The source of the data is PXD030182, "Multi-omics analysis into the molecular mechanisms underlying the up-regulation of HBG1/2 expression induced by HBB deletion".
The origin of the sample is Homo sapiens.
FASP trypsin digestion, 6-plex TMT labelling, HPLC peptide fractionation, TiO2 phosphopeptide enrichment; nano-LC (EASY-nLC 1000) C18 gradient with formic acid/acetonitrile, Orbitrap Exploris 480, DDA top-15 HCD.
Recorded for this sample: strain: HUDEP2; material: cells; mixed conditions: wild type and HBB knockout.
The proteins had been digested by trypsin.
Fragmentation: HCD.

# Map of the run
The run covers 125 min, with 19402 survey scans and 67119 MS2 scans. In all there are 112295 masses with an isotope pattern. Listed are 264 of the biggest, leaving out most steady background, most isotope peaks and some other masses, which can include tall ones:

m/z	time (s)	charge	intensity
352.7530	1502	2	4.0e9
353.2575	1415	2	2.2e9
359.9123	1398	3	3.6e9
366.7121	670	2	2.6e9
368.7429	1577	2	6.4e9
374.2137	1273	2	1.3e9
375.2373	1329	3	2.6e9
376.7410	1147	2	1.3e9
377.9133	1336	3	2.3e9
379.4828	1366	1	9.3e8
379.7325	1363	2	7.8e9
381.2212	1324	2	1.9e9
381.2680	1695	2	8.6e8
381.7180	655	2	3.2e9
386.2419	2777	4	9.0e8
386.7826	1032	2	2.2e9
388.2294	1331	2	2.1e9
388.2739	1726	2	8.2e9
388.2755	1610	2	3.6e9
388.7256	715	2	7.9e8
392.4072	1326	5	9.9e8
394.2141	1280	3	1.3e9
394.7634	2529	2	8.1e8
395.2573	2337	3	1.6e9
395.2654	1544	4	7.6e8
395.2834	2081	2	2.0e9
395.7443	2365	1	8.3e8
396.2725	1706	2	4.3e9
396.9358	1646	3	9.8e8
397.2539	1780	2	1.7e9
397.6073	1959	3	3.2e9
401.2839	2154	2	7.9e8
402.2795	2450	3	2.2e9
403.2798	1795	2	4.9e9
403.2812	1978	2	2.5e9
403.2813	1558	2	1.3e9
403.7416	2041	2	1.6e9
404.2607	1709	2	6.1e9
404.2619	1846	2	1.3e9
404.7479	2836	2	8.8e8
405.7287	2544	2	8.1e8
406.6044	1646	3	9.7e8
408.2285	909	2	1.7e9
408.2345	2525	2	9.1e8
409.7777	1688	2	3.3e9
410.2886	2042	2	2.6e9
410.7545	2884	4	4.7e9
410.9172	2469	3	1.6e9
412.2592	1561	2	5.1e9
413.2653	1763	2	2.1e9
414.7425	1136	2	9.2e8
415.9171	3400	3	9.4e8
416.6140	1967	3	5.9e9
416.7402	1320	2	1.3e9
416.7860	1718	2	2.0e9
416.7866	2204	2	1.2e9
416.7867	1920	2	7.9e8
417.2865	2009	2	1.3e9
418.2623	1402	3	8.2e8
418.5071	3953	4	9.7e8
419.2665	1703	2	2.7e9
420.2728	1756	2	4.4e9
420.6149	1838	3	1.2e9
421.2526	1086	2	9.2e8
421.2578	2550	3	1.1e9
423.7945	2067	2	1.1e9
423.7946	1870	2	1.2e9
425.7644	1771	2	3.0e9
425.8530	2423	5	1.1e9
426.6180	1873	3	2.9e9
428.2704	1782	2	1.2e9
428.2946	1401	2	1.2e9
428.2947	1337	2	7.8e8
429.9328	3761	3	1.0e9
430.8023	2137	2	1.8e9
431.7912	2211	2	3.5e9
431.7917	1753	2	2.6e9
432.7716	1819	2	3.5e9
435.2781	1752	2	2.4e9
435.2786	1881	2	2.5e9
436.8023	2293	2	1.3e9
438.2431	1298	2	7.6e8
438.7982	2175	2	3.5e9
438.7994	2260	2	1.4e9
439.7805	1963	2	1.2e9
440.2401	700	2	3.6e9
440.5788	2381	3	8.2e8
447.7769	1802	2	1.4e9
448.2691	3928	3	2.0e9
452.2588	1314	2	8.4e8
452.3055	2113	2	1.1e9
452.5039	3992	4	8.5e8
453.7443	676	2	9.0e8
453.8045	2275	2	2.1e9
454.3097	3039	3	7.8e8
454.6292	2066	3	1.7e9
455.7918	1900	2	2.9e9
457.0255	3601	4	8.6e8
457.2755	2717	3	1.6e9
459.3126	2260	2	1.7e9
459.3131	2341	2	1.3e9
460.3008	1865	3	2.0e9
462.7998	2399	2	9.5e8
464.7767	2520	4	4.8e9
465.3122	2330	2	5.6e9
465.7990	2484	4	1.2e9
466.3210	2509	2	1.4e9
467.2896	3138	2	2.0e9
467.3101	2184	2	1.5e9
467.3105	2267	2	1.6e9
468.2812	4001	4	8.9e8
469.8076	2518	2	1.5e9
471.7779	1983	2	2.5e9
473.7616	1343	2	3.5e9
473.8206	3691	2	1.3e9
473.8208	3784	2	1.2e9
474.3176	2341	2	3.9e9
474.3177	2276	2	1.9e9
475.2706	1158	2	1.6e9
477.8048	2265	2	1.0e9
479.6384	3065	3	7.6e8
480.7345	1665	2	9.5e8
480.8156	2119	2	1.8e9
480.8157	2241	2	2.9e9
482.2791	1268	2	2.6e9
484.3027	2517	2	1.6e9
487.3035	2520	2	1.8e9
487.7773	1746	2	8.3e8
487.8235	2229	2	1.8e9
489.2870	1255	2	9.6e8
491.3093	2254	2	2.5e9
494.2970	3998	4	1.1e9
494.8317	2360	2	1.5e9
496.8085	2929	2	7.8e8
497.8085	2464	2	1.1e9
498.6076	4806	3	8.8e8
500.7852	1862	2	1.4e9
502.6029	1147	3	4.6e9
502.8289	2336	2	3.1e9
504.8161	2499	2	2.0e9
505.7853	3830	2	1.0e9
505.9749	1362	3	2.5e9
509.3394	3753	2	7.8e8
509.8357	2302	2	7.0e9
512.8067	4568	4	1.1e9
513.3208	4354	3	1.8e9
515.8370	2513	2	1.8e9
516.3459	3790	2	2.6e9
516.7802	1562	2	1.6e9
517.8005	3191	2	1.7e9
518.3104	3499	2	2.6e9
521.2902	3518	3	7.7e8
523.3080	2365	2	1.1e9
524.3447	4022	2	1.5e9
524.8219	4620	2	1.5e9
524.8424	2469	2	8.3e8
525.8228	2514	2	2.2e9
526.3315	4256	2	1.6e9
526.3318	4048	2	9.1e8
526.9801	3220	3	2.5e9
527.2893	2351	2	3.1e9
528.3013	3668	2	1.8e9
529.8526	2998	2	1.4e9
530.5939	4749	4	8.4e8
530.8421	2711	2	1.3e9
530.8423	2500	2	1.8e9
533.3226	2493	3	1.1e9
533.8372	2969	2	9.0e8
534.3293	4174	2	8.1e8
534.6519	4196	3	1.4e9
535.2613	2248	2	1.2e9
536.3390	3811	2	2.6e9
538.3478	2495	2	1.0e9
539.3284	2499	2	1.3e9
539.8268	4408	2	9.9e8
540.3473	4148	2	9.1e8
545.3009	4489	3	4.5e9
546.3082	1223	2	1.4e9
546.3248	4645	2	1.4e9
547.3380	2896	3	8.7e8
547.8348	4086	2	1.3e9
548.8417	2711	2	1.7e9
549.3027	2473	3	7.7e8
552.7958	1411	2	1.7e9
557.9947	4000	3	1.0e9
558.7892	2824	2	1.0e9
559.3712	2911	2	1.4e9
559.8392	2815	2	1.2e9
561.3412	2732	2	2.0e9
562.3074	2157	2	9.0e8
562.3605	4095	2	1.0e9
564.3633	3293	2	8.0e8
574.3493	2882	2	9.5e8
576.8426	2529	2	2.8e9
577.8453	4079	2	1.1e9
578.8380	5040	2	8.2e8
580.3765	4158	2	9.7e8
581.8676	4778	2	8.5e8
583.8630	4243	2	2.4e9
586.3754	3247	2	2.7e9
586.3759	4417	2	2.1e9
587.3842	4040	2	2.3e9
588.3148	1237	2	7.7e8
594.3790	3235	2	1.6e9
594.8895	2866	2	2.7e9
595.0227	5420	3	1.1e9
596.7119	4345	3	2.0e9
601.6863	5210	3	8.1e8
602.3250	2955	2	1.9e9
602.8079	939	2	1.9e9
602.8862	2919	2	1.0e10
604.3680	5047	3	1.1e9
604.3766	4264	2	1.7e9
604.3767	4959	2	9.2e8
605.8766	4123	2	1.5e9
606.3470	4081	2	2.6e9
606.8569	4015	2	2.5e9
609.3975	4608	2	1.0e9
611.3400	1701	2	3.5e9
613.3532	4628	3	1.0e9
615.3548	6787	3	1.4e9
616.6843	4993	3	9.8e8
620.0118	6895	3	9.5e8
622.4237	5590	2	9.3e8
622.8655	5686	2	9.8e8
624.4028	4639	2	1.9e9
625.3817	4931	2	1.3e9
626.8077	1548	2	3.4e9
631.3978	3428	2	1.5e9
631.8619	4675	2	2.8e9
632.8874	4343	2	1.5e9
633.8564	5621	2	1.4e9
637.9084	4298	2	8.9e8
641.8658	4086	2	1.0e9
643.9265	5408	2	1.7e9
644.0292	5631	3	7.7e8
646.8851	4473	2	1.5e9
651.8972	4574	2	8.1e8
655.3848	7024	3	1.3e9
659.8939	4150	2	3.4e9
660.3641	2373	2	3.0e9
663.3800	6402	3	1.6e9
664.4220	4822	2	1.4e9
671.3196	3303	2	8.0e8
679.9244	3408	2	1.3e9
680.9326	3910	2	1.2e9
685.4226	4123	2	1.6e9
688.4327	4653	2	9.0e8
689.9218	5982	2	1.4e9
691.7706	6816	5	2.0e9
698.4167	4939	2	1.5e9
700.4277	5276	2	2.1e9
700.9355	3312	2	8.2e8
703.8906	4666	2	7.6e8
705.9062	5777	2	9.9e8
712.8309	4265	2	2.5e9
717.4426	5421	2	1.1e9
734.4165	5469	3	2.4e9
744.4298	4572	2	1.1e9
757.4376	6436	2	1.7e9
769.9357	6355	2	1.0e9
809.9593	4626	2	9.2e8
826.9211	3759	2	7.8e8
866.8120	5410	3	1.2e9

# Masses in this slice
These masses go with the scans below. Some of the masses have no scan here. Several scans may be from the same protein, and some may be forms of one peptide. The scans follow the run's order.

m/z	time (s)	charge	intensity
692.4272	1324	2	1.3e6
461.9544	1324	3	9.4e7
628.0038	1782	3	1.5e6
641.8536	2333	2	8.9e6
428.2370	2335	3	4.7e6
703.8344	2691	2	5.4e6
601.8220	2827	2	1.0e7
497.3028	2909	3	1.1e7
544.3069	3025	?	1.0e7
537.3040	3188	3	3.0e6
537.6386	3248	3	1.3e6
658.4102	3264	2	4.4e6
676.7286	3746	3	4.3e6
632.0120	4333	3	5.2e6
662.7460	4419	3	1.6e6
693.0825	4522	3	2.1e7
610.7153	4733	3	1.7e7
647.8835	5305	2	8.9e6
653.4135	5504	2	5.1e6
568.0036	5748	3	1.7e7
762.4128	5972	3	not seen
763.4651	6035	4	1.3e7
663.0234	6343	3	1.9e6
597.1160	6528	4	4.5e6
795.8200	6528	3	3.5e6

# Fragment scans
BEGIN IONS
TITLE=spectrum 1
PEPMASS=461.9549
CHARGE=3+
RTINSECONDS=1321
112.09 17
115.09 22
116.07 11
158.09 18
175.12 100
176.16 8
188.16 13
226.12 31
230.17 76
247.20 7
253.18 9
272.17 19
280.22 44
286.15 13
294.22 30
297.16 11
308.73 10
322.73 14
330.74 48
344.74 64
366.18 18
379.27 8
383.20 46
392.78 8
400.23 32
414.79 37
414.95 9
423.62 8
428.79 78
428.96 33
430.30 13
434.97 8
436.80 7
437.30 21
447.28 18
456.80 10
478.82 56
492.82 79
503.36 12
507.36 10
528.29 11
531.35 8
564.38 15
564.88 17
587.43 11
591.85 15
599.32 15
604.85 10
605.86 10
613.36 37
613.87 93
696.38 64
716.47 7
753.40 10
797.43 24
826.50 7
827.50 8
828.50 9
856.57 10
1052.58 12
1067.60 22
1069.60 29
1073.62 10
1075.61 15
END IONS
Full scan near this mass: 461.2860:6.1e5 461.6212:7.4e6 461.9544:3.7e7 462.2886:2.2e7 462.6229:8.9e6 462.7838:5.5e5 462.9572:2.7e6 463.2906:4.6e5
Ions assigned: 112.09 (immonium R-NH3) | 158.09 (y1-NH3) | 175.12 (y1) | 230.17 (intact tag) | 286.15 (y2-NH3) | 294.22 (b1^2) | 297.16 (int(PAQ)) | 344.74 (b2^2) | 383.20 (y3-NH3) | 400.23 (y3) | 428.79 (b4^2) | 492.82 (b5^2) | 528.29 (y4) | 587.43 (b1) | 599.32 (y5) | 696.38 (y6) | 797.43 (y7) | 856.57 (b4)
Proposed peptide: [TMT6plex]-K[TMT6plex]TPAQPQR 0.99
Source protein: Targeting protein for Xklp2 (TPX2, Q9ULW0)

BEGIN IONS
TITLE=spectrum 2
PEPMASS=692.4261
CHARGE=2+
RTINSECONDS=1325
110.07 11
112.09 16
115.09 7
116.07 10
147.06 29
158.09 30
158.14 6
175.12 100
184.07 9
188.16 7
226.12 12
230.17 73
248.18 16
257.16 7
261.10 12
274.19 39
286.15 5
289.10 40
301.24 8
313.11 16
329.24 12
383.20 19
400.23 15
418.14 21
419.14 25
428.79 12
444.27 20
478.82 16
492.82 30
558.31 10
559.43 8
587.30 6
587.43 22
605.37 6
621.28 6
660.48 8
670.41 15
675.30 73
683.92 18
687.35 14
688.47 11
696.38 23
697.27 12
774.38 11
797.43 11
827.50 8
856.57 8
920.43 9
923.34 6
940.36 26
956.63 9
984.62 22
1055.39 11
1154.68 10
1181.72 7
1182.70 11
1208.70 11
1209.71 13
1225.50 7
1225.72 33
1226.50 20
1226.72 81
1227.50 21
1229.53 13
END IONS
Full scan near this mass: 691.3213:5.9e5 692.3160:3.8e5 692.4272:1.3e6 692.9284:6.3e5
The same neutral mass as scan 1, at another charge and at about the same time. The peaks in common include that scan's b1, b4, b4^2, b5^2, y1, y3, y6 and y7.
Ions assigned: 112.09 (immonium R-NH3) | 158.09 (y1-NH3) | 175.12 (y1) | 230.17 (intact tag) | 286.15 (y2-NH3) | 383.20 (y3-NH3) | 400.23 (y3) | 428.79 (b4^2) | 492.82 (b5^2) | 559.43 (a1) | 587.43 (b1) | 605.37 (b7^2) | 660.48 (a2) | 683.92 (precursor-NH3^2) | 688.47 (b2) | 696.38 (y6) | 797.43 (y7) | 856.57 (b4) | 956.63 (a5) | 984.62 (b5)
Proposed peptide: [TMT6plex]-K[TMT6plex]TPAQPQR 0.95
Source protein: Targeting protein for Xklp2 (TPX2, Q9ULW0)

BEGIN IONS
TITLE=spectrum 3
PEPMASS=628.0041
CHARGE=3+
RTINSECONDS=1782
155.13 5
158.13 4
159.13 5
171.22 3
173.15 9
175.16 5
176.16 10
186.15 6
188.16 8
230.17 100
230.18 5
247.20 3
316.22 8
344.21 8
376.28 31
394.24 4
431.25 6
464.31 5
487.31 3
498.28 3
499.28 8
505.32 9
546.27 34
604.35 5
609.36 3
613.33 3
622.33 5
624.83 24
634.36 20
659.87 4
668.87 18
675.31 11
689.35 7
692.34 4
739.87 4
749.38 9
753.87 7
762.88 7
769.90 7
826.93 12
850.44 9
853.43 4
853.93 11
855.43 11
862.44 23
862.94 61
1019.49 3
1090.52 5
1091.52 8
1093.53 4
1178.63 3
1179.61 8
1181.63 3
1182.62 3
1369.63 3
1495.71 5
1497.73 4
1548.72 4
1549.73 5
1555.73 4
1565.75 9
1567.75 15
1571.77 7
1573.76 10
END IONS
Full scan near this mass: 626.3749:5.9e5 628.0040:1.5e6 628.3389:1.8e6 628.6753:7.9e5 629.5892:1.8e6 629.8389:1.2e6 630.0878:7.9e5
Ions assigned: 230.17 (intact tag) | 316.22 (a1) | 344.21 (b1) | 376.28 (y1) | 431.25 (b2) | 487.31 (y2-H2O) | 505.32 (y2) | 546.27 (b3) | 604.35 (y6^2) | 622.33 (precursor-NH3^3) | 624.83 (b7^2) | 634.36 (y3) | 659.87 (y7-H2O^2) | 668.87 (y7^2) | 675.31 (b4) | 689.35 (b8^2) | 749.38 (y4) | 753.87 (b9^2) | 769.90 (y9^2) | 850.44 (y5)
Proposed peptide: [TMT6plex]-NSDEK[TMT6plex]TDEEK[TMT6plex] 0.99
Source protein: Neurobeachin-like protein 1 (NBEAL1, Q6ZS30)

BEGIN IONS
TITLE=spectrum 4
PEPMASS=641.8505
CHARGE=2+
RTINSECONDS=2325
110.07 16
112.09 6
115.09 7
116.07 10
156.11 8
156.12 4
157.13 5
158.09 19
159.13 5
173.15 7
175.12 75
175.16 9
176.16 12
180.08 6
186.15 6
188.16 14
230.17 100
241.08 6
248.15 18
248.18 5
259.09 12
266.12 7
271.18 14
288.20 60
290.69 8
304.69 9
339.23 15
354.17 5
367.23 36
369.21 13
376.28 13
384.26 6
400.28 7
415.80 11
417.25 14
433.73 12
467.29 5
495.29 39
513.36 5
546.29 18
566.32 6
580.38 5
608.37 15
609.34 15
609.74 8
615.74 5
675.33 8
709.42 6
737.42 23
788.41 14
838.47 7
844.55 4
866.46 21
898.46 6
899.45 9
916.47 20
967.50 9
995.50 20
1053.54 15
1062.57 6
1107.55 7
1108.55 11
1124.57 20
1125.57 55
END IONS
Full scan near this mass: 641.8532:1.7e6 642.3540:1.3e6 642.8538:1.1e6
Ions assigned: 110.07 (immonium H) | 112.09 (immonium R-NH3) | 158.09 (y1-NH3) | 175.12 (y1) | 230.17 (intact tag) | 241.08 (int(EE-H2O)) | 259.09 (int(EE)) | 271.18 (y2-NH3) | 288.20 (y2) | 339.23 (a1) | 367.23 (b1) | 369.21 (b4^2) | 417.25 (y3) | 433.73 (b5^2) | 467.29 (a2) | 495.29 (b2) | 546.29 (y4) | 580.38 (a3) | 608.37 (b3) | 675.33 (y5) | 709.42 (a4) | 737.42 (b4) | 788.41 (y6) | 838.47 (a5) | 866.46 (b5) | 898.46 (y7-H2O) | 899.45 (y7-NH3) | 916.47 (y7) | 967.50 (a6) | 995.50 (b6)
Proposed peptide: [TMT6plex]-HQLEEELR 0.99
Source protein: Targeting protein for Xklp2 (TPX2, Q9ULW0)

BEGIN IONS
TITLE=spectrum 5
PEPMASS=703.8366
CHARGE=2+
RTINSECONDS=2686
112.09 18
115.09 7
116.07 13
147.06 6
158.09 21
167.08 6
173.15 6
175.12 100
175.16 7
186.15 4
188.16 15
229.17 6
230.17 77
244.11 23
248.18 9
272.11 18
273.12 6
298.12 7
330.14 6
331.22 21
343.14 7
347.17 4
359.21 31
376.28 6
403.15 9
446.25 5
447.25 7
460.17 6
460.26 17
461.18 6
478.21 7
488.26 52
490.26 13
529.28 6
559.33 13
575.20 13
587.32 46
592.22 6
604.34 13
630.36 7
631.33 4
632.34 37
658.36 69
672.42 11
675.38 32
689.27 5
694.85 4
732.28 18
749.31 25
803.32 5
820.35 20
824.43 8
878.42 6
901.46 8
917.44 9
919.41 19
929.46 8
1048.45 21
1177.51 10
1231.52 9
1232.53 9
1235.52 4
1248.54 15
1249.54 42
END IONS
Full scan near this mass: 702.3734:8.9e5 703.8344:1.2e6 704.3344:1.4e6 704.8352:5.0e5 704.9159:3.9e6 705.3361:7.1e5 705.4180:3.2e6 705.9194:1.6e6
Ions assigned: 112.09 (immonium R-NH3) | 158.09 (y1-NH3) | 175.12 (y1) | 230.17 (intact tag) | 244.11 (int(PC[+71.0371]-CO)) | 272.11 (int(PC[+71.0371])) | 273.12 (y2-NH3) | 330.14 (y3-NH3) | 331.22 (a1) | 343.14 (int(APC[+71.0371])) | 347.17 (y3) | 359.21 (b1) | 403.15 (int(PC[+71.0371]M)) | 460.17 (int(PC[+71.0371]MG)) | 460.26 (a2) | 461.18 (y4-NH3) | 478.21 (y4) | 488.26 (b2) | 559.33 (a3) | 575.20 (int(PC[+71.0371]MGD)) | 587.32 (b3) | 630.36 (a4) | 658.36 (b4) | 732.28 (y6-NH3) | 749.31 (y6) | 803.32 (y7-NH3) | 820.35 (y7) | 901.46 (a6) | 919.41 (y8) | 929.46 (b6) | 1048.45 (y9)
Proposed peptide: [+229.1629]-EEVAPC[+71.0371]MGDR 0.90
Source protein: Sperm-associated antigen 5 (SPAG5, Q96R06)

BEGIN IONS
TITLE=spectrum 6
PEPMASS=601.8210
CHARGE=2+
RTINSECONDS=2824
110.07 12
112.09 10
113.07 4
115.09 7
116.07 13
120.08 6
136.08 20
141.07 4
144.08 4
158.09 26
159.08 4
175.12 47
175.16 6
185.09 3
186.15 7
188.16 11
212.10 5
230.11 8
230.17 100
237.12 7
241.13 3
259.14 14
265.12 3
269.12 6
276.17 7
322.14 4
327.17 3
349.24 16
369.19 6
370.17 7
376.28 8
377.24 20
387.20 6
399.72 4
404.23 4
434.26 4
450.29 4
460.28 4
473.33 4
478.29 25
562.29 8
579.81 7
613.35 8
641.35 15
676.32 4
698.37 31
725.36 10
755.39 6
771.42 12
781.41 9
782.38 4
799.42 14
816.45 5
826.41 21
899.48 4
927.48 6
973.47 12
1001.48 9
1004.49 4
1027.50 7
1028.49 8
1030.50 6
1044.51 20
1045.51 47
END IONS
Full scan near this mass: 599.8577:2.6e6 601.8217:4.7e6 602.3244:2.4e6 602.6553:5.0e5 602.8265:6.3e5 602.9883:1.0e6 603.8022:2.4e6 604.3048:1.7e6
Ions assigned: 112.09 (immonium R-NH3) | 120.08 (immonium F) | 136.08 (immonium Y) | 141.07 (int(GT-H2O)) | 158.09 (y1-NH3) | 159.08 (int(GT)) | 175.12 (y1) | 212.10 (int(TQ-H2O)) | 230.11 (int(TQ)) | 230.17 (intact tag) | 237.12 (int(TY-CO)) | 259.14 (y2-NH3) | 265.12 (int(TY)) | 276.17 (y2) | 322.14 (int(TYG)) | 349.24 (a1) | 377.24 (b1) | 387.20 (y3-NH3) | 404.23 (y3) | 450.29 (a2) | 460.28 (b2-H2O) | 478.29 (b2) | 562.29 (y5) | 613.35 (a3) | 641.35 (b3) | 698.37 (b4) | 725.36 (y6) | 771.42 (a5) | 781.41 (b5-H2O) | 799.42 (b5) | 826.41 (y7) | 899.48 (a6) | 927.48 (b6)
Proposed peptide: [TMT6plex]-FTYGTQTR 0.99
Source protein: Dual serine/threonine and tyrosine protein kinase (DSTYK, Q6XUX3)

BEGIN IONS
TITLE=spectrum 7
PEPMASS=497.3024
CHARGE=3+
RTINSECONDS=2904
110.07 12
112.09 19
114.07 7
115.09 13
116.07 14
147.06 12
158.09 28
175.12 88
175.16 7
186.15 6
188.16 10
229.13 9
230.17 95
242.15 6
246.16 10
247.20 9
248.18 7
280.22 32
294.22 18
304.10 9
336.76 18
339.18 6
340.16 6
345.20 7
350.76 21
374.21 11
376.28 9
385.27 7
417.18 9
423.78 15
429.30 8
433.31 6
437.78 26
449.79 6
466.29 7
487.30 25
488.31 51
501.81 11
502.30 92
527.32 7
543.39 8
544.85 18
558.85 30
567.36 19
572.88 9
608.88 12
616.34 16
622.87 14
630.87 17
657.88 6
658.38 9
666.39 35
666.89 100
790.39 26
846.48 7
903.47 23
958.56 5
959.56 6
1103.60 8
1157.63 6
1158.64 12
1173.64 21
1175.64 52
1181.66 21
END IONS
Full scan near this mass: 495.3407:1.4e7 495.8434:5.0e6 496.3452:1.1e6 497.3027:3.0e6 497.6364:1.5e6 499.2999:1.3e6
Ions assigned: 112.09 (immonium R-NH3) | 158.09 (y1-NH3) | 175.12 (y1) | 229.13 (y2-NH3) | 230.17 (intact tag) | 246.16 (y2) | 294.22 (b1^2) | 350.76 (b2^2) | 374.21 (y3) | 417.18 (int(IC[+71.0371]E)) | 437.78 (b3^2) | 487.30 (y4) | 502.30 (b4^2) | 558.85 (b5^2) | 616.34 (y5) | 622.87 (b6^2) | 790.39 (y6) | 903.47 (y7)
Proposed peptide: [+229.1629]-K[+229.1629]IC[+71.0371]ELQAR 0.90
Source protein: Sperm-associated antigen 5 (SPAG5, Q96R06)

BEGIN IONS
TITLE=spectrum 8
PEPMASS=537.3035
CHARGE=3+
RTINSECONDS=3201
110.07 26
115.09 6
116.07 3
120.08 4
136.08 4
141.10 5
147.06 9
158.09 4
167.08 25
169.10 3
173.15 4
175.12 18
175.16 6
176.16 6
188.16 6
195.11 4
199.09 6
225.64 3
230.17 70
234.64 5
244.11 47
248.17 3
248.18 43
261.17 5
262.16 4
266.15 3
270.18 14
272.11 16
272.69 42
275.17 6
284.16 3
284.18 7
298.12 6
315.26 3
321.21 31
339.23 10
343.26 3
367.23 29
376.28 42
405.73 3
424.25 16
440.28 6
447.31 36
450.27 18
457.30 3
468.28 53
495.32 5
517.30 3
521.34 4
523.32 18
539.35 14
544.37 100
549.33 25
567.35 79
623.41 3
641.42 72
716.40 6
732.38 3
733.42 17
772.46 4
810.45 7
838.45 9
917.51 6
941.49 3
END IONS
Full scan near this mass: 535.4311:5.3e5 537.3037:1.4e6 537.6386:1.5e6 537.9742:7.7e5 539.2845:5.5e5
Ions assigned: 110.07 (immonium H) | 141.10 (int(PA-CO)) | 169.10 (int(PA)) | 195.11 (int(PP)) | 225.64 (b2-H2O^2) | 230.17 (intact tag) | 234.64 (b2^2) | 244.11 (int(PC[+71.0371]-CO)) | 266.15 (int(PPA)) | 272.11 (int(PC[+71.0371])) | 272.69 (y3^2) | 275.17 (b3-H2O^2) | 284.18 (b3^2) | 321.21 (y4^2) | 339.23 (a1) | 367.23 (b1) | 376.28 (y1) | 440.28 (a2) | 447.31 (y2) | 450.27 (b2-H2O) | 468.28 (b2) | 539.35 (a3) | 544.37 (y3) | 549.33 (b3-H2O) | 567.35 (b3) | 623.41 (y4-H2O) | 641.42 (y4) | 772.46 (y5) | 810.45 (a5) | 838.45 (b5)
Proposed peptide: [+229.1629]-HTVPC[+71.0371]MPPAK[+229.1629] 0.90
Source protein: Targeting protein for Xklp2 (TPX2, Q9ULW0)

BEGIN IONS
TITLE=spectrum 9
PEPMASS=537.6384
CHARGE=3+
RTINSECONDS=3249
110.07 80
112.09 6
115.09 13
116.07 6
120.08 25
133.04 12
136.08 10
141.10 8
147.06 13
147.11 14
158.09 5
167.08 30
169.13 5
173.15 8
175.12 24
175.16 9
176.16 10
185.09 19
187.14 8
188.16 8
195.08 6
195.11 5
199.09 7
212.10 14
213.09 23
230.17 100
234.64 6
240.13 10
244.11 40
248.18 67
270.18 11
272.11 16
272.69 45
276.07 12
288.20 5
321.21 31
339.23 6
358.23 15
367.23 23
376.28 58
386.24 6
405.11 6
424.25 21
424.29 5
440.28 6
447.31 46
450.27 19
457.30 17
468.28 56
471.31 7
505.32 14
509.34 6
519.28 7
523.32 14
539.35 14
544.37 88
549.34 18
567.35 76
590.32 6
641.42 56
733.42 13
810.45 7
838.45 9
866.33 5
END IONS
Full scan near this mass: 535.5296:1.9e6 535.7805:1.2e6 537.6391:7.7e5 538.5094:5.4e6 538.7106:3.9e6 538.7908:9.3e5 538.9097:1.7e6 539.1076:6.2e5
Ions assigned: 110.07 (immonium H) | 195.11 (int(PP)) | 230.17 (intact tag) | 234.64 (b2^2) | 244.11 (int(PC[+71.0371]-CO)) | 272.11 (int(PC[+71.0371])) | 272.69 (y3^2) | 321.21 (y4^2) | 339.23 (a1) | 367.23 (b1) | 376.28 (y1) | 440.28 (a2) | 447.31 (y2) | 450.27 (b2-H2O) | 468.28 (b2) | 539.35 (a3) | 544.37 (y3) | 549.34 (b3-H2O) | 567.35 (b3) | 641.42 (y4) | 810.45 (a5) | 838.45 (b5)
Proposed peptide: [+229.1629]-HTVPC[+71.0371]MPPAK[+229.1629] at M+1 0.90
Source protein: Targeting protein for Xklp2 (TPX2, Q9ULW0)

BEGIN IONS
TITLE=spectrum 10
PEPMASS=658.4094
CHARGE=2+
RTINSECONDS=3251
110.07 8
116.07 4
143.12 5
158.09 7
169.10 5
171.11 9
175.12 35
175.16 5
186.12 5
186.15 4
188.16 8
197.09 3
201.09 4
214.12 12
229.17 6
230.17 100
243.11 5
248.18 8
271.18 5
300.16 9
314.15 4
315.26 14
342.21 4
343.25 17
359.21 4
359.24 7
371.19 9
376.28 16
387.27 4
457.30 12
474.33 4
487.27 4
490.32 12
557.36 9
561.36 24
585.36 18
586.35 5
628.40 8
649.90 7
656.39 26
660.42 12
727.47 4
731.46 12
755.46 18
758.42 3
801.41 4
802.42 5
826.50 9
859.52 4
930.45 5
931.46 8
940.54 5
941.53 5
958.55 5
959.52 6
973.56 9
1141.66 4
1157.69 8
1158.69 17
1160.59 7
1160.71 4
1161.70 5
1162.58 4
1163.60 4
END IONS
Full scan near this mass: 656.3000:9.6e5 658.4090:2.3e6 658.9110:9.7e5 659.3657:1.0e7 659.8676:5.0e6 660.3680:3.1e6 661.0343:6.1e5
Ions assigned: 230.17 (intact tag) | 314.15 (int(NQA)) | 315.26 (a1) | 343.25 (b1) | 376.28 (y1) | 457.30 (b2) | 490.32 (y2) | 557.36 (a3) | 561.36 (y3) | 585.36 (b3) | 628.40 (a4) | 649.90 (precursor-NH3^2) | 656.39 (b4) | 660.42 (y4) | 727.47 (a5) | 731.46 (y5) | 755.46 (b5) | 826.50 (b6) | 859.52 (y6) | 940.54 (b7) | 973.56 (y7)
Proposed peptide: [TMT6plex]-LNQAVANK[TMT6plex] 0.99
Source protein: Dual serine/threonine and tyrosine protein kinase (DSTYK, Q6XUX3)
Probably co-isolated: [TMT6plex]-EQVSEELVR [z=2] - 175.12 (y1) | 387.27 (y3) | 487.27 (b2) | 802.42 (b5) | 931.46 (b6) | 959.52 (y8)

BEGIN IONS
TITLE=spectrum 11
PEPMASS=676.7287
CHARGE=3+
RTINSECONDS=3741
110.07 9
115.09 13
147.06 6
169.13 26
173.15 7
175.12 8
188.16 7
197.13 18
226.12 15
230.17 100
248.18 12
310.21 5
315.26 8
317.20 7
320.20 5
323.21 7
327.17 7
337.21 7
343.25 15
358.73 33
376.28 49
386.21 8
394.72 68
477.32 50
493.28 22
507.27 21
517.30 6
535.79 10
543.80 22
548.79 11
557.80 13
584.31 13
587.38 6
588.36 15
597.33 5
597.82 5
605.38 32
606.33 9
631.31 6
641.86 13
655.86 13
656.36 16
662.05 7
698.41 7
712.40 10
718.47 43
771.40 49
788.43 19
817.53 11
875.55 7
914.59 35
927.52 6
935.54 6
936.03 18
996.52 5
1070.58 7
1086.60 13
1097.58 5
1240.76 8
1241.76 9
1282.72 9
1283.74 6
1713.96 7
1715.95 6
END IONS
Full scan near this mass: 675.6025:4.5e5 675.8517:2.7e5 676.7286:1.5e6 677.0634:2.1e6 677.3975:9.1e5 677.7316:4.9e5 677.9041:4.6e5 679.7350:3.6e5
Ions assigned: 169.13 (int(PV-CO)) | 197.13 (int(PV)) | 226.12 (int(PQ)) | 230.17 (intact tag) | 310.21 (int(PVL)) | 315.26 (a1) | 327.17 (int(PQT)) | 337.21 (b3^2) | 343.25 (b1) | 376.28 (y1) | 386.21 (b4-NH3^2) | 394.72 (b4^2) | 477.32 (y2) | 507.27 (b6^2) | 517.30 (b2) | 548.79 (b7-H2O^2) | 557.80 (b7^2) | 587.38 (y3-H2O) | 588.36 (y3-NH3) | 605.38 (y3) | 606.33 (b8^2) | 655.86 (b9^2) | 712.40 (b10^2) | 718.47 (y4) | 771.40 (b4-NH3) | 788.43 (b4) | 817.53 (y5) | 914.59 (y6) | 996.52 (b6-NH3) | 1240.76 (y9) | 1241.76 (y9 13C)
Proposed peptide: [+229.1629]-IC[+71.0371]RDPQTPVLQTK[+229.1629] 0.90
Source protein: Targeting protein for Xklp2 (TPX2, Q9ULW0)

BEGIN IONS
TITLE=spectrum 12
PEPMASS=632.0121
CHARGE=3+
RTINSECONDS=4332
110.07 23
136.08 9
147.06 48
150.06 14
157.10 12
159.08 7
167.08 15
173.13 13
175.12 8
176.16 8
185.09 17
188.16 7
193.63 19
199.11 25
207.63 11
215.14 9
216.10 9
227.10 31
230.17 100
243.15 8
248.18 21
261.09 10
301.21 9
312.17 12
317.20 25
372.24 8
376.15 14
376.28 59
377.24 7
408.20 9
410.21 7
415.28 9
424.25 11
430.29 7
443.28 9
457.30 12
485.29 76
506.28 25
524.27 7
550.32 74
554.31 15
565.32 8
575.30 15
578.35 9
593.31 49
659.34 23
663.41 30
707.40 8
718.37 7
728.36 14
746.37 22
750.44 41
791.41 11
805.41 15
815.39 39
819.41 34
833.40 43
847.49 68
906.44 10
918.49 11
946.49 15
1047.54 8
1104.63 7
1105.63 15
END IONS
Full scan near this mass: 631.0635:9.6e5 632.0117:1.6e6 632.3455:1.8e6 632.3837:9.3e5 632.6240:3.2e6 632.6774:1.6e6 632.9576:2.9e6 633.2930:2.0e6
Ions assigned: 157.10 (int(PS-CO)) | 167.08 (int(PS-H2O)) | 185.09 (int(PS)) | 199.11 (int(TP)) | 215.14 (int(LT)) | 230.17 (intact tag) | 317.20 (b1) | 376.28 (y1) | 424.25 (y5^2) | 457.30 (a3) | 485.29 (b3) | 550.32 (y2) | 659.34 (b4) | 663.41 (y3) | 718.37 (a5) | 728.36 (b5-H2O) | 746.37 (b5) | 750.44 (y4) | 805.41 (a6) | 815.39 (b6-H2O) | 833.40 (b6) | 847.49 (y5) | 918.49 (a7) | 946.49 (b7) | 1047.54 (b8)
Proposed peptide: [+229.1629]-SPAC[+71.0371]SSLTPSLC[+71.0371]K[+229.1629] 0.90
Source protein: Sperm-associated antigen 5 (SPAG5, Q96R06)
Probably co-isolated: [TMT6plex]-FESPESQASAEQPEM [z=3] - 150.06 (y1) | 376.15 (y3) | 506.28 (b2) | 593.31 (b3) | 819.41 (b5) | 906.44 (b6)

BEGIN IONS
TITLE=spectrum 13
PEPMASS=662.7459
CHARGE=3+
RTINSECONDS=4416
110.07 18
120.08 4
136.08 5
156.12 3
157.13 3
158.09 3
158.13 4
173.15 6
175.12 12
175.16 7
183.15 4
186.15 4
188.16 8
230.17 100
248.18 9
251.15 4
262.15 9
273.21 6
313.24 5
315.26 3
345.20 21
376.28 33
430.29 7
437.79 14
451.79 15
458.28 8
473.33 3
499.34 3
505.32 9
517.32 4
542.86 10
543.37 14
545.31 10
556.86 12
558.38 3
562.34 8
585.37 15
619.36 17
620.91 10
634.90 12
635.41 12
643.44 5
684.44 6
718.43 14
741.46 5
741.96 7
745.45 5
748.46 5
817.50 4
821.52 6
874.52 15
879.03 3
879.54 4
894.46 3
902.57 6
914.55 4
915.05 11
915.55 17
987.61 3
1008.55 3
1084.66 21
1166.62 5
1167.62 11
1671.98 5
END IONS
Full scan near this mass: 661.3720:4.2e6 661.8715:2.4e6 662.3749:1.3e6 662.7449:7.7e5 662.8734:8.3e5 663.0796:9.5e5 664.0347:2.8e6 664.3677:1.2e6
Ions assigned: 230.17 (intact tag) | 345.20 (b1) | 376.28 (y1) | 430.29 (a2) | 451.79 (b4^2) | 458.28 (b2) | 505.32 (y2) | 517.32 (a3) | 545.31 (b3) | 556.86 (b6^2) | 558.38 (int(LSK[TMT6plex])) | 585.37 (b7^2) | 619.36 (y3) | 634.90 (b8^2) | 635.41 (b8^2 13C) | 684.44 (b9^2) | 718.43 (y4) | 741.46 (b10^2) | 741.96 (b10^2 13C) | 817.50 (y5) | 821.52 (y11^2) | 874.52 (y6) | 902.57 (b4) | 987.61 (y7) | 1084.66 (y8)
Proposed peptide: [TMT6plex]-DLSK[TMT6plex]PIGVVNEK[TMT6plex] 0.99
Source protein: Neurobeachin-like protein 1 (NBEAL1, Q6ZS30)

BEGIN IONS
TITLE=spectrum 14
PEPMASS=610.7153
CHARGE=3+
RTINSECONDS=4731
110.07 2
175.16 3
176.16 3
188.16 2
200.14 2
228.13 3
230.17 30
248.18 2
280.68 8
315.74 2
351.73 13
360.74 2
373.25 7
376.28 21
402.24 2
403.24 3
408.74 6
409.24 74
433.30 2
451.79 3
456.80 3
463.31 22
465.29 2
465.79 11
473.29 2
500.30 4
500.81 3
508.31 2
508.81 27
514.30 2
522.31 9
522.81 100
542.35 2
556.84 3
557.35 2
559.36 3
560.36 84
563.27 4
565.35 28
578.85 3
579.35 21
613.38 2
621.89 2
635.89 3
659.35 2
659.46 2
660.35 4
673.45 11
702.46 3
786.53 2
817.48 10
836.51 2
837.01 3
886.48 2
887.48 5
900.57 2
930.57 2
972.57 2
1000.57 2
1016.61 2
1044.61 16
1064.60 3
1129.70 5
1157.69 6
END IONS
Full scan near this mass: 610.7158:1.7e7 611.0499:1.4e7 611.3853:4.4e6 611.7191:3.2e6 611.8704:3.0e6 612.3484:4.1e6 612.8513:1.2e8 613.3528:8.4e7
Ions assigned: 200.14 (int(IN-CO)) | 228.13 (int(IN)) | 230.17 (intact tag) | 280.68 (y3^2) | 351.73 (b2^2) | 376.28 (y1) | 409.24 (b3^2) | 463.31 (y2) | 465.79 (b4^2) | 514.30 (b5-NH3^2) | 522.81 (b5^2) | 542.35 (y3-H2O) | 560.36 (y3) | 579.35 (b6^2) | 635.89 (b7^2) | 673.45 (y4) | 702.46 (b2) | 786.53 (y5) | 817.48 (b3) | 900.57 (y6) | 930.57 (b4) | 1016.61 (a5) | 1044.61 (b5) | 1129.70 (a6) | 1157.69 (b6)
Proposed peptide: [TMT6plex]-K[TMT6plex]DDINLLPSK[TMT6plex] 0.99
Source protein: Targeting protein for Xklp2 (TPX2, Q9ULW0)

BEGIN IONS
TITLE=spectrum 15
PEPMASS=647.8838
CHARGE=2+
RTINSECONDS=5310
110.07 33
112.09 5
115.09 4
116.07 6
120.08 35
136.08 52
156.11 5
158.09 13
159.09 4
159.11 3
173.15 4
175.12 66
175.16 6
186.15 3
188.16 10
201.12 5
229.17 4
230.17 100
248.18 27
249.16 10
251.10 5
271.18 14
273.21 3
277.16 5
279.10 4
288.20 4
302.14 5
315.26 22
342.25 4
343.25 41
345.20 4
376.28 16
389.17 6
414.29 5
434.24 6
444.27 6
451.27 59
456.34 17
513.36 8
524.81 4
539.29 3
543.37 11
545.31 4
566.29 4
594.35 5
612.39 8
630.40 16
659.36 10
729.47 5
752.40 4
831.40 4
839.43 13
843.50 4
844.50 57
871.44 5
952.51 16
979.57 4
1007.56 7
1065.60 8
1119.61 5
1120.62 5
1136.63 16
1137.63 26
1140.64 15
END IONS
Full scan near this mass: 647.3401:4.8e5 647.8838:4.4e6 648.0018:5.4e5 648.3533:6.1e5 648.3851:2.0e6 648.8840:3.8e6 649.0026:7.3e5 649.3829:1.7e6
Ions assigned: 112.09 (immonium R-NH3) | 136.08 (immonium Y) | 158.09 (y1-NH3) | 175.12 (y1) | 201.12 (int(IS)) | 230.17 (intact tag) | 249.16 (int(YL-CO)) | 251.10 (int(DY-CO)) | 271.18 (y2-NH3) | 277.16 (int(YL)) | 279.10 (int(DY)) | 288.20 (y2) | 302.14 (int(SVD)) | 315.26 (a1) | 343.25 (b1) | 389.17 (int(SSVD)) | 434.24 (y3-NH3) | 451.27 (y3) | 456.34 (b2) | 543.37 (b3) | 566.29 (y4) | 612.39 (b4-H2O) | 630.40 (b4) | 729.47 (b5) | 752.40 (y6) | 839.43 (y7) | 844.50 (b6) | 952.51 (y8) | 979.57 (a7) | 1007.56 (b7)
Proposed peptide: [TMT6plex]-LISSVDYLR 0.99
Source protein: Dual serine/threonine and tyrosine protein kinase (DSTYK, Q6XUX3)

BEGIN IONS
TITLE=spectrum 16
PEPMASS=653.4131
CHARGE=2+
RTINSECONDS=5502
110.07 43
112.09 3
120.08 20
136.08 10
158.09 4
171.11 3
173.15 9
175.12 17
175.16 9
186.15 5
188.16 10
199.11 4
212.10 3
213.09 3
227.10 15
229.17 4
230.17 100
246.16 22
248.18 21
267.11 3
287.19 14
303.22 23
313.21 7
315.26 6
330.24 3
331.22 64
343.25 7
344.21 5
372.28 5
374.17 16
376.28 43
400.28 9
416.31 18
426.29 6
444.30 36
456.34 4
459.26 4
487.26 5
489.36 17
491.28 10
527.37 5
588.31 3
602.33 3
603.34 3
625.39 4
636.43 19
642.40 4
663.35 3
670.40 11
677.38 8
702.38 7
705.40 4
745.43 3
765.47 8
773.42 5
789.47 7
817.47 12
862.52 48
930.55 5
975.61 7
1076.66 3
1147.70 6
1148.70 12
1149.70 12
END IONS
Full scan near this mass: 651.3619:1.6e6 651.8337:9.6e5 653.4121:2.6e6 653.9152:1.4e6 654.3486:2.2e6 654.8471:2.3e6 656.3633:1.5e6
Ions assigned: 120.08 (immonium F) | 199.11 (int(PE-CO)) | 227.10 (int(PE)) | 230.17 (intact tag) | 303.22 (a1) | 331.22 (b1) | 374.17 (int(PEF)) | 376.28 (y1) | 416.31 (a2) | 426.29 (b2-H2O) | 444.30 (b2) | 487.26 (int(LPEF)) | 489.36 (y2) | 636.43 (y3) | 642.40 (a4) | 670.40 (b4) | 765.47 (y4) | 789.47 (a5) | 817.47 (b5) | 862.52 (y5) | 930.55 (b6) | 975.61 (y6)
Proposed peptide: [TMT6plex]-TLPEFIK[TMT6plex] 0.99
Source protein: Protein THEMIS2 (THEMIS2, Q5TEJ8)

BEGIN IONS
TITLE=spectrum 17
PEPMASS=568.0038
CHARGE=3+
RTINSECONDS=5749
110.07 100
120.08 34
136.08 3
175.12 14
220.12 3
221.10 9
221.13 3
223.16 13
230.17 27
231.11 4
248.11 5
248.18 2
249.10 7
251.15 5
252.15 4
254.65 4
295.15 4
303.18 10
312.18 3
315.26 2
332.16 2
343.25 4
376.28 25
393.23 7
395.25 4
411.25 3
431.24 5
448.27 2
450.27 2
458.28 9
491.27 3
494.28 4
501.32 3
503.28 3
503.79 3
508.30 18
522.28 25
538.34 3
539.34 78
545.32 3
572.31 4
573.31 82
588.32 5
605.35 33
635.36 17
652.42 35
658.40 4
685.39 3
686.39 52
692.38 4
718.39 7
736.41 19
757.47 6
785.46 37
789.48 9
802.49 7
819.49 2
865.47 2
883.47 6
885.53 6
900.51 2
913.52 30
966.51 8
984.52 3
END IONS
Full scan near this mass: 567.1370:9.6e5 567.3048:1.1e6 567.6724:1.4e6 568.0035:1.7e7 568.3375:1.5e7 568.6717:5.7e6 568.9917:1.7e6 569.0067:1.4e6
Ions assigned: 110.07 (immonium H) | 136.08 (immonium Y) | 223.16 (int(HI-CO)) | 230.17 (intact tag) | 251.15 (int(HI)) | 315.26 (a1) | 343.25 (b1) | 376.28 (y1) | 395.25 (y4^2) | 458.28 (b2) | 539.34 (y2) | 573.31 (b3) | 652.42 (y3) | 658.40 (a4) | 686.39 (b4) | 757.47 (a5) | 785.46 (b5) | 789.48 (y4) | 885.53 (a6) | 900.51 (y5-NH3) | 913.52 (b6)
Proposed peptide: [TMT6plex]-LDDIVQHIYK[TMT6plex] 0.99
Source protein: Sperm-associated antigen 5 (SPAG5, Q96R06)
Probably co-isolated: [TMT6plex]-YEITFTLPPVHR [z=3] - 175.12 (y1) | 312.18 (y2) | 411.25 (y3) | 508.30 (y4) | 522.28 (b2) | 605.35 (y5) | 635.36 (b3) | 736.41 (b4) | 819.49 (y7) | 883.47 (b5) | 984.52 (b6)

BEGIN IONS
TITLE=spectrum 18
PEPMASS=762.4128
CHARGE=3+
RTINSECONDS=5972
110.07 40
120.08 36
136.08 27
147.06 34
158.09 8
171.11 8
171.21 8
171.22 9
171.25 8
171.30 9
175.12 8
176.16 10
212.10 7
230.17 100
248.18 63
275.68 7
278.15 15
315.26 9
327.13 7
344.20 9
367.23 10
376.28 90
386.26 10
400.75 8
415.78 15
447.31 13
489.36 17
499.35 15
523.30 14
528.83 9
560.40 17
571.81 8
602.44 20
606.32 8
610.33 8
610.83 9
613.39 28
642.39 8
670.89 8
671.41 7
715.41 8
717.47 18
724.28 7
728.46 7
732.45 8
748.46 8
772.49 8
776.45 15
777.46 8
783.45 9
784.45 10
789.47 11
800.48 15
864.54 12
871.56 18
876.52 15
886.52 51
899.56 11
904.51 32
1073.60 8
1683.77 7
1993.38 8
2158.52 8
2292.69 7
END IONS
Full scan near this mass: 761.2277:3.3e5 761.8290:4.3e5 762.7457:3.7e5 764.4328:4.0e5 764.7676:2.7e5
Ions assigned: 120.08 (immonium F) | 230.17 (intact tag) | 344.20 (b4^2) | 376.28 (y1) | 400.75 (b5^2) | 489.36 (y2) | 602.44 (y3) | 717.47 (y4) | 783.45 (b5-NH3) | 800.48 (b5) | 864.54 (y5) | 871.56 (a6) | 899.56 (b6) | 1073.60 (b7) | 1683.77 (b11)
Proposed peptide: [+229.1629]-RAETLVC[+71.0371]C[+71.0371]C[+71.0371]FDLLK[+229.1629] 0.90
Source protein: Sperm-associated antigen 5 (SPAG5, Q96R06)

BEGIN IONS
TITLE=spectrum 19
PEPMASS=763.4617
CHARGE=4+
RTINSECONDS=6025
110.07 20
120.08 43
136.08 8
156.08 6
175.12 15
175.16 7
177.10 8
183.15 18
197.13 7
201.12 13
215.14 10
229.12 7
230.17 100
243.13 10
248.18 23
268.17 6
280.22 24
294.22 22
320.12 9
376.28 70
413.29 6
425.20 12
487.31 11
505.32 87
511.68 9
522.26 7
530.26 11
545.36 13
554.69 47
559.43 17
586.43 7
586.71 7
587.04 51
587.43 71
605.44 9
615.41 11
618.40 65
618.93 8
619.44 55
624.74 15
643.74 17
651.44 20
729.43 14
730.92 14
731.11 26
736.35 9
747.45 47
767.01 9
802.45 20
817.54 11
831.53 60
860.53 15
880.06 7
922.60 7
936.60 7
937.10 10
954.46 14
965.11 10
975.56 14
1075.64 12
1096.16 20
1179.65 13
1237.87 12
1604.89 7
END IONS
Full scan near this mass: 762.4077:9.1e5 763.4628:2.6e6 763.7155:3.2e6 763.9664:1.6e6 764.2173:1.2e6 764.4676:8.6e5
Ions assigned: 120.08 (immonium F) | 197.13 (int(PV)) | 201.12 (int(DL-CO)) | 215.14 (int(LE-CO)) | 229.12 (int(DL)) | 230.17 (intact tag) | 243.13 (int(LE)) | 268.17 (int(PIG)) | 294.22 (b1^2) | 320.12 (int(GFD)) | 376.28 (y1) | 413.29 (b5^3) | 425.20 (int(PPTE)) | 487.31 (y2-H2O) | 505.32 (y2) | 511.68 (b8^3) | 522.26 (int(PPTEP)) | 530.26 (int(PIGFD)) | 554.69 (b9^3) | 559.43 (a1) | 587.04 (b10^3) | 587.43 (b1) | 618.40 (y3) | 619.44 (b5^2) | 624.74 (b11^3) | 643.74 (b12^3) | 651.44 (int(PPVK[TMT6plex])) | 729.43 (y4-H2O) | 731.11 (b14^3) | 747.45 (y4) | 767.01 (b8^2) | 831.53 (b9^2) | 860.53 (y5) | 880.06 (b10^2) | 936.60 (b11^2) | 937.10 (b11^2 13C) | 965.11 (b12^2) | 975.56 (y6) | 1096.16 (b14^2) | 1179.65 (y8) | 1237.87 (b5)
Proposed peptide: [TMT6plex]-K[TMT6plex]PPVK[TMT6plex]PPTEPIGFDLEIEK[TMT6plex] 0.99
Source protein: Targeting protein for Xklp2 (TPX2, Q9ULW0)

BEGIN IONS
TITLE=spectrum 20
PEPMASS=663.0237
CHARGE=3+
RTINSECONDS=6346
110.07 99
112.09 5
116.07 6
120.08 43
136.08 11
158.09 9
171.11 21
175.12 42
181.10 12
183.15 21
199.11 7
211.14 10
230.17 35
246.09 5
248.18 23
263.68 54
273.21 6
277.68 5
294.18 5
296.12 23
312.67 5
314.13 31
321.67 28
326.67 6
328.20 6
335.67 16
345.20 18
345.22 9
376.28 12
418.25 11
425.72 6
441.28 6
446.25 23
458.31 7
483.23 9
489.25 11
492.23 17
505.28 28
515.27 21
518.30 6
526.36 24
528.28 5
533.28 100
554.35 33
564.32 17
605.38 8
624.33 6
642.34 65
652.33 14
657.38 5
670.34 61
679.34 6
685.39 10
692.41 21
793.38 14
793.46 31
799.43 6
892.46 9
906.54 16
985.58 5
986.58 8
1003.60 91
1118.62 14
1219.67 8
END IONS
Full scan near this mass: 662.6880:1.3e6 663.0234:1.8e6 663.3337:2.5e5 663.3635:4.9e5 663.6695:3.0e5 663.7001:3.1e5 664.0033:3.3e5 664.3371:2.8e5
Ions assigned: 110.07 (immonium H) | 112.09 (immonium R-NH3) | 120.08 (immonium F) | 158.09 (y1-NH3) | 171.11 (int(LG)) | 175.12 (y1) | 181.10 (int(PT-H2O)) | 183.15 (int(PL-CO)) | 199.11 (int(PT)) | 211.14 (int(PL)) | 230.17 (intact tag) | 296.12 (int(PTD-H2O)) | 314.13 (int(PTD)) | 326.67 (b4-H2O^2) | 328.20 (y3-NH3) | 335.67 (b4^2) | 345.20 (b1) | 345.22 (y3) | 418.25 (a2) | 425.72 (b6-H2O^2) | 441.28 (y4-NH3) | 446.25 (b2) | 458.31 (y4) | 483.23 (b7-H2O^2) | 492.23 (b7^2) | 505.28 (a3) | 515.27 (b3-H2O) | 533.28 (b3) | 605.38 (y5) | 642.34 (a4) | 652.33 (b4-H2O) | 670.34 (b4) | 692.41 (y6) | 793.46 (y7) | 906.54 (y8) | 985.58 (y9-H2O) | 986.58 (y9-NH3) | 1003.60 (y9) | 1118.62 (y10) | 1219.67 (y11)
Proposed peptide: [TMT6plex]-DTSHPTDPLTSFLGLR at M+1 0.99
Source protein: Protein THEMIS2 (THEMIS2, Q5TEJ8)

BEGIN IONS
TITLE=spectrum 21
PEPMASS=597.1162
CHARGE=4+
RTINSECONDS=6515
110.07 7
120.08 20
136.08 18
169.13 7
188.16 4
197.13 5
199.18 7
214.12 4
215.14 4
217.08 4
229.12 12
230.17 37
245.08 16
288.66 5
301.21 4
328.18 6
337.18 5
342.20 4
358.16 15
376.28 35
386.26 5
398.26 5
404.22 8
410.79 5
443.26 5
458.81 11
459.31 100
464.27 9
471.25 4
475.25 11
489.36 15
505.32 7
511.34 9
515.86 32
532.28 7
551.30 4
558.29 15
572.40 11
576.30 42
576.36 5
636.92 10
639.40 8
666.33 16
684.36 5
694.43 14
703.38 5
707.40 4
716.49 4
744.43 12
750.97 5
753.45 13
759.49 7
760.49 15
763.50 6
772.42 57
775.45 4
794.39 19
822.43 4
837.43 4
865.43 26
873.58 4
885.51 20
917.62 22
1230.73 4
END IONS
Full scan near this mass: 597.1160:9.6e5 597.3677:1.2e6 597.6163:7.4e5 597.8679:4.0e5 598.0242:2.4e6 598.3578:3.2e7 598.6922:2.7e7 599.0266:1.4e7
Ions assigned: 169.13 (int(PV-CO)) | 197.13 (int(PV)) | 217.08 (int(DE-CO)) | 229.12 (int(ID)) | 230.17 (intact tag) | 245.08 (int(DE)) | 342.20 (int(IID)) | 358.16 (int(IDE)) | 376.28 (y1) | 404.22 (b1) | 410.79 (y3^2) | 459.31 (y4^2) | 471.25 (int(IIDE)) | 475.25 (b2) | 515.86 (y5^2) | 558.29 (b3-H2O) | 572.40 (y6^2) | 576.30 (b3) | 636.92 (y7^2) | 694.43 (y8^2) | 744.43 (a5) | 750.97 (y9^2) | 772.42 (b5) | 885.51 (b6) | 917.62 (y4)
Proposed peptide: [+229.1629]-C[+71.0371]ATPVIIDEILPSK[+229.1629]K[+229.1629] 0.90
Source protein: Targeting protein for Xklp2 (TPX2, Q9ULW0)

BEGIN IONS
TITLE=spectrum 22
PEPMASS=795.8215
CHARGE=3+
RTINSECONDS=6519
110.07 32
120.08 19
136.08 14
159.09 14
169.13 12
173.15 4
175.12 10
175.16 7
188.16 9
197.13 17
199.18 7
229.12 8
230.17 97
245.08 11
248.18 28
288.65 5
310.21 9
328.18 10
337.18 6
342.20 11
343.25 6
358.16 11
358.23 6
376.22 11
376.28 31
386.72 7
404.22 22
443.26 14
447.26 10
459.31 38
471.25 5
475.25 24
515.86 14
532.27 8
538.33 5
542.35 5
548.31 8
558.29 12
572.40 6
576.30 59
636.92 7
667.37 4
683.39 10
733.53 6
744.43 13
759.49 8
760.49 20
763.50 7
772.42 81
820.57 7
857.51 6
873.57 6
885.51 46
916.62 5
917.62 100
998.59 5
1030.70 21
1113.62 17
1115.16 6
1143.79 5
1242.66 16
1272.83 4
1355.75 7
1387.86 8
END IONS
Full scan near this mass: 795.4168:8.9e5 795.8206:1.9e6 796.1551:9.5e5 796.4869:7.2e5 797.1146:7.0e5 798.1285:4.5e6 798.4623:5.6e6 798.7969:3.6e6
The same neutral mass as scan 21, at another charge and at about the same time. Shared peaks include that scan's b5, b6, y1, y4, y4^2, y5^2, y6^2 and y7^2.
Ions assigned: 169.13 (int(PV-CO)) | 197.13 (int(PV)) | 229.12 (int(ID)) | 230.17 (intact tag) | 245.08 (int(DE)) | 310.21 (int(PVI)) | 342.20 (int(IID)) | 358.16 (int(IDE)) | 376.22 (a1) | 376.28 (y1) | 404.22 (b1) | 447.26 (a2) | 459.31 (y4^2) | 471.25 (int(IIDE)) | 475.25 (b2) | 515.86 (y5^2) | 538.33 (int(PVIID)) | 542.35 (int(PSK[+229.1629])) | 548.31 (a3) | 558.29 (b3-H2O) | 572.40 (y6^2) | 576.30 (b3) | 636.92 (y7^2) | 667.37 (int(PVIIDE)) | 733.53 (y2) | 744.43 (a5) | 772.42 (b5) | 820.57 (y3) | 857.51 (a6) | 885.51 (b6) | 917.62 (y4) | 998.59 (b7) | 1030.70 (y5) | 1113.62 (b8) | 1143.79 (y6) | 1242.66 (b9) | 1272.83 (y7) | 1355.75 (b10) | 1387.86 (y8)
Proposed peptide: [+229.1629]-C[+71.0371]ATPVIIDEILPSK[+229.1629]K[+229.1629] 0.90
Source protein: Targeting protein for Xklp2 (TPX2, Q9ULW0)

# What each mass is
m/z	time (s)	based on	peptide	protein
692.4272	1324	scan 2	[TMT6plex]-K[TMT6plex]TPAQPQR	TPX2
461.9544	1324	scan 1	[TMT6plex]-K[TMT6plex]TPAQPQR	TPX2
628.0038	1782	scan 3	[TMT6plex]-NSDEK[TMT6plex]TDEEK[TMT6plex]	NBEAL1
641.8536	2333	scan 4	[TMT6plex]-HQLEEELR	TPX2
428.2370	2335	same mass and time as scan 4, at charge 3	[TMT6plex]-HQLEEELR	TPX2
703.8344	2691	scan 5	[+229.1629]-EEVAPC[+71.0371]MGDR	SPAG5
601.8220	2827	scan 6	[TMT6plex]-FTYGTQTR	DSTYK
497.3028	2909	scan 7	[+229.1629]-K[+229.1629]IC[+71.0371]ELQAR	SPAG5
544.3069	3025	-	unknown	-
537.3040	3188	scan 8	[+229.1629]-HTVPC[+71.0371]MPPAK[+229.1629]	TPX2
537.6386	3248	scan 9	[+229.1629]-HTVPC[+71.0371]MPPAK[+229.1629] at M+1	TPX2
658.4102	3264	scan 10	[TMT6plex]-LNQAVANK[TMT6plex]	DSTYK
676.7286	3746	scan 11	[+229.1629]-IC[+71.0371]RDPQTPVLQTK[+229.1629]	TPX2
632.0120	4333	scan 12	[+229.1629]-SPAC[+71.0371]SSLTPSLC[+71.0371]K[+229.1629]	SPAG5
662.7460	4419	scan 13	[TMT6plex]-DLSK[TMT6plex]PIGVVNEK[TMT6plex]	NBEAL1
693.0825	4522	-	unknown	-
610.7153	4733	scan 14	[TMT6plex]-K[TMT6plex]DDINLLPSK[TMT6plex]	TPX2
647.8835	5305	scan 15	[TMT6plex]-LISSVDYLR	DSTYK
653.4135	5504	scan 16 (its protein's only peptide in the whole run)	[TMT6plex]-TLPEFIK[TMT6plex]	THEMIS2 (rests on one peptide)
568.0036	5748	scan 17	[TMT6plex]-LDDIVQHIYK[TMT6plex]	SPAG5
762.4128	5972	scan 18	[+229.1629]-RAETLVC[+71.0371]C[+71.0371]C[+71.0371]FDLLK[+229.1629]	SPAG5
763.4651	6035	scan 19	[TMT6plex]-K[TMT6plex]PPVK[TMT6plex]PPTEPIGFDLEIEK[TMT6plex]	TPX2
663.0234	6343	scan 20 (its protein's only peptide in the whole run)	[TMT6plex]-DTSHPTDPLTSFLGLR at M+1	THEMIS2 (rests on one peptide)
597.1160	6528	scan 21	[+229.1629]-C[+71.0371]ATPVIIDEILPSK[+229.1629]K[+229.1629]	TPX2
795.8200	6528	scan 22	[+229.1629]-C[+71.0371]ATPVIIDEILPSK[+229.1629]K[+229.1629]	TPX2

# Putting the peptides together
- Scans 1, 2, 4, 8, 9, 11, 14, 19, 21 and 22: 7 peptides of Targeting protein for Xklp2 (TPX2, Q9ULW0). These scans cover residues 112-119, 145-159, 194-203, 348-357, 363-375, 421-439 and 610-617 of its 747 residues.
- Scans 3 and 13: 2 peptides of Neurobeachin-like protein 1 (NBEAL1, Q6ZS30). These scans cover residues 1306-1315 and 2060-2071 of its 2694 residues.
- Scans 5, 7, 12, 17 and 18: 5 peptides of Sperm-associated antigen 5 (SPAG5, Q96R06). These scans cover residues 43-55, 172-181, 538-551, 1001-1008 and 1161-1170 of its 1193 residues.
- Scans 6, 10 and 15: 3 peptides of Dual serine/threonine and tyrosine protein kinase (DSTYK, Q6XUX3). These scans cover residues 155-162 and 472-488 of its 929 residues.
- Scans 16 and 20: 2 peptides of Protein THEMIS2 (THEMIS2, Q5TEJ8). These scans cover residues 461-476 and 593-599 of its 643 residues.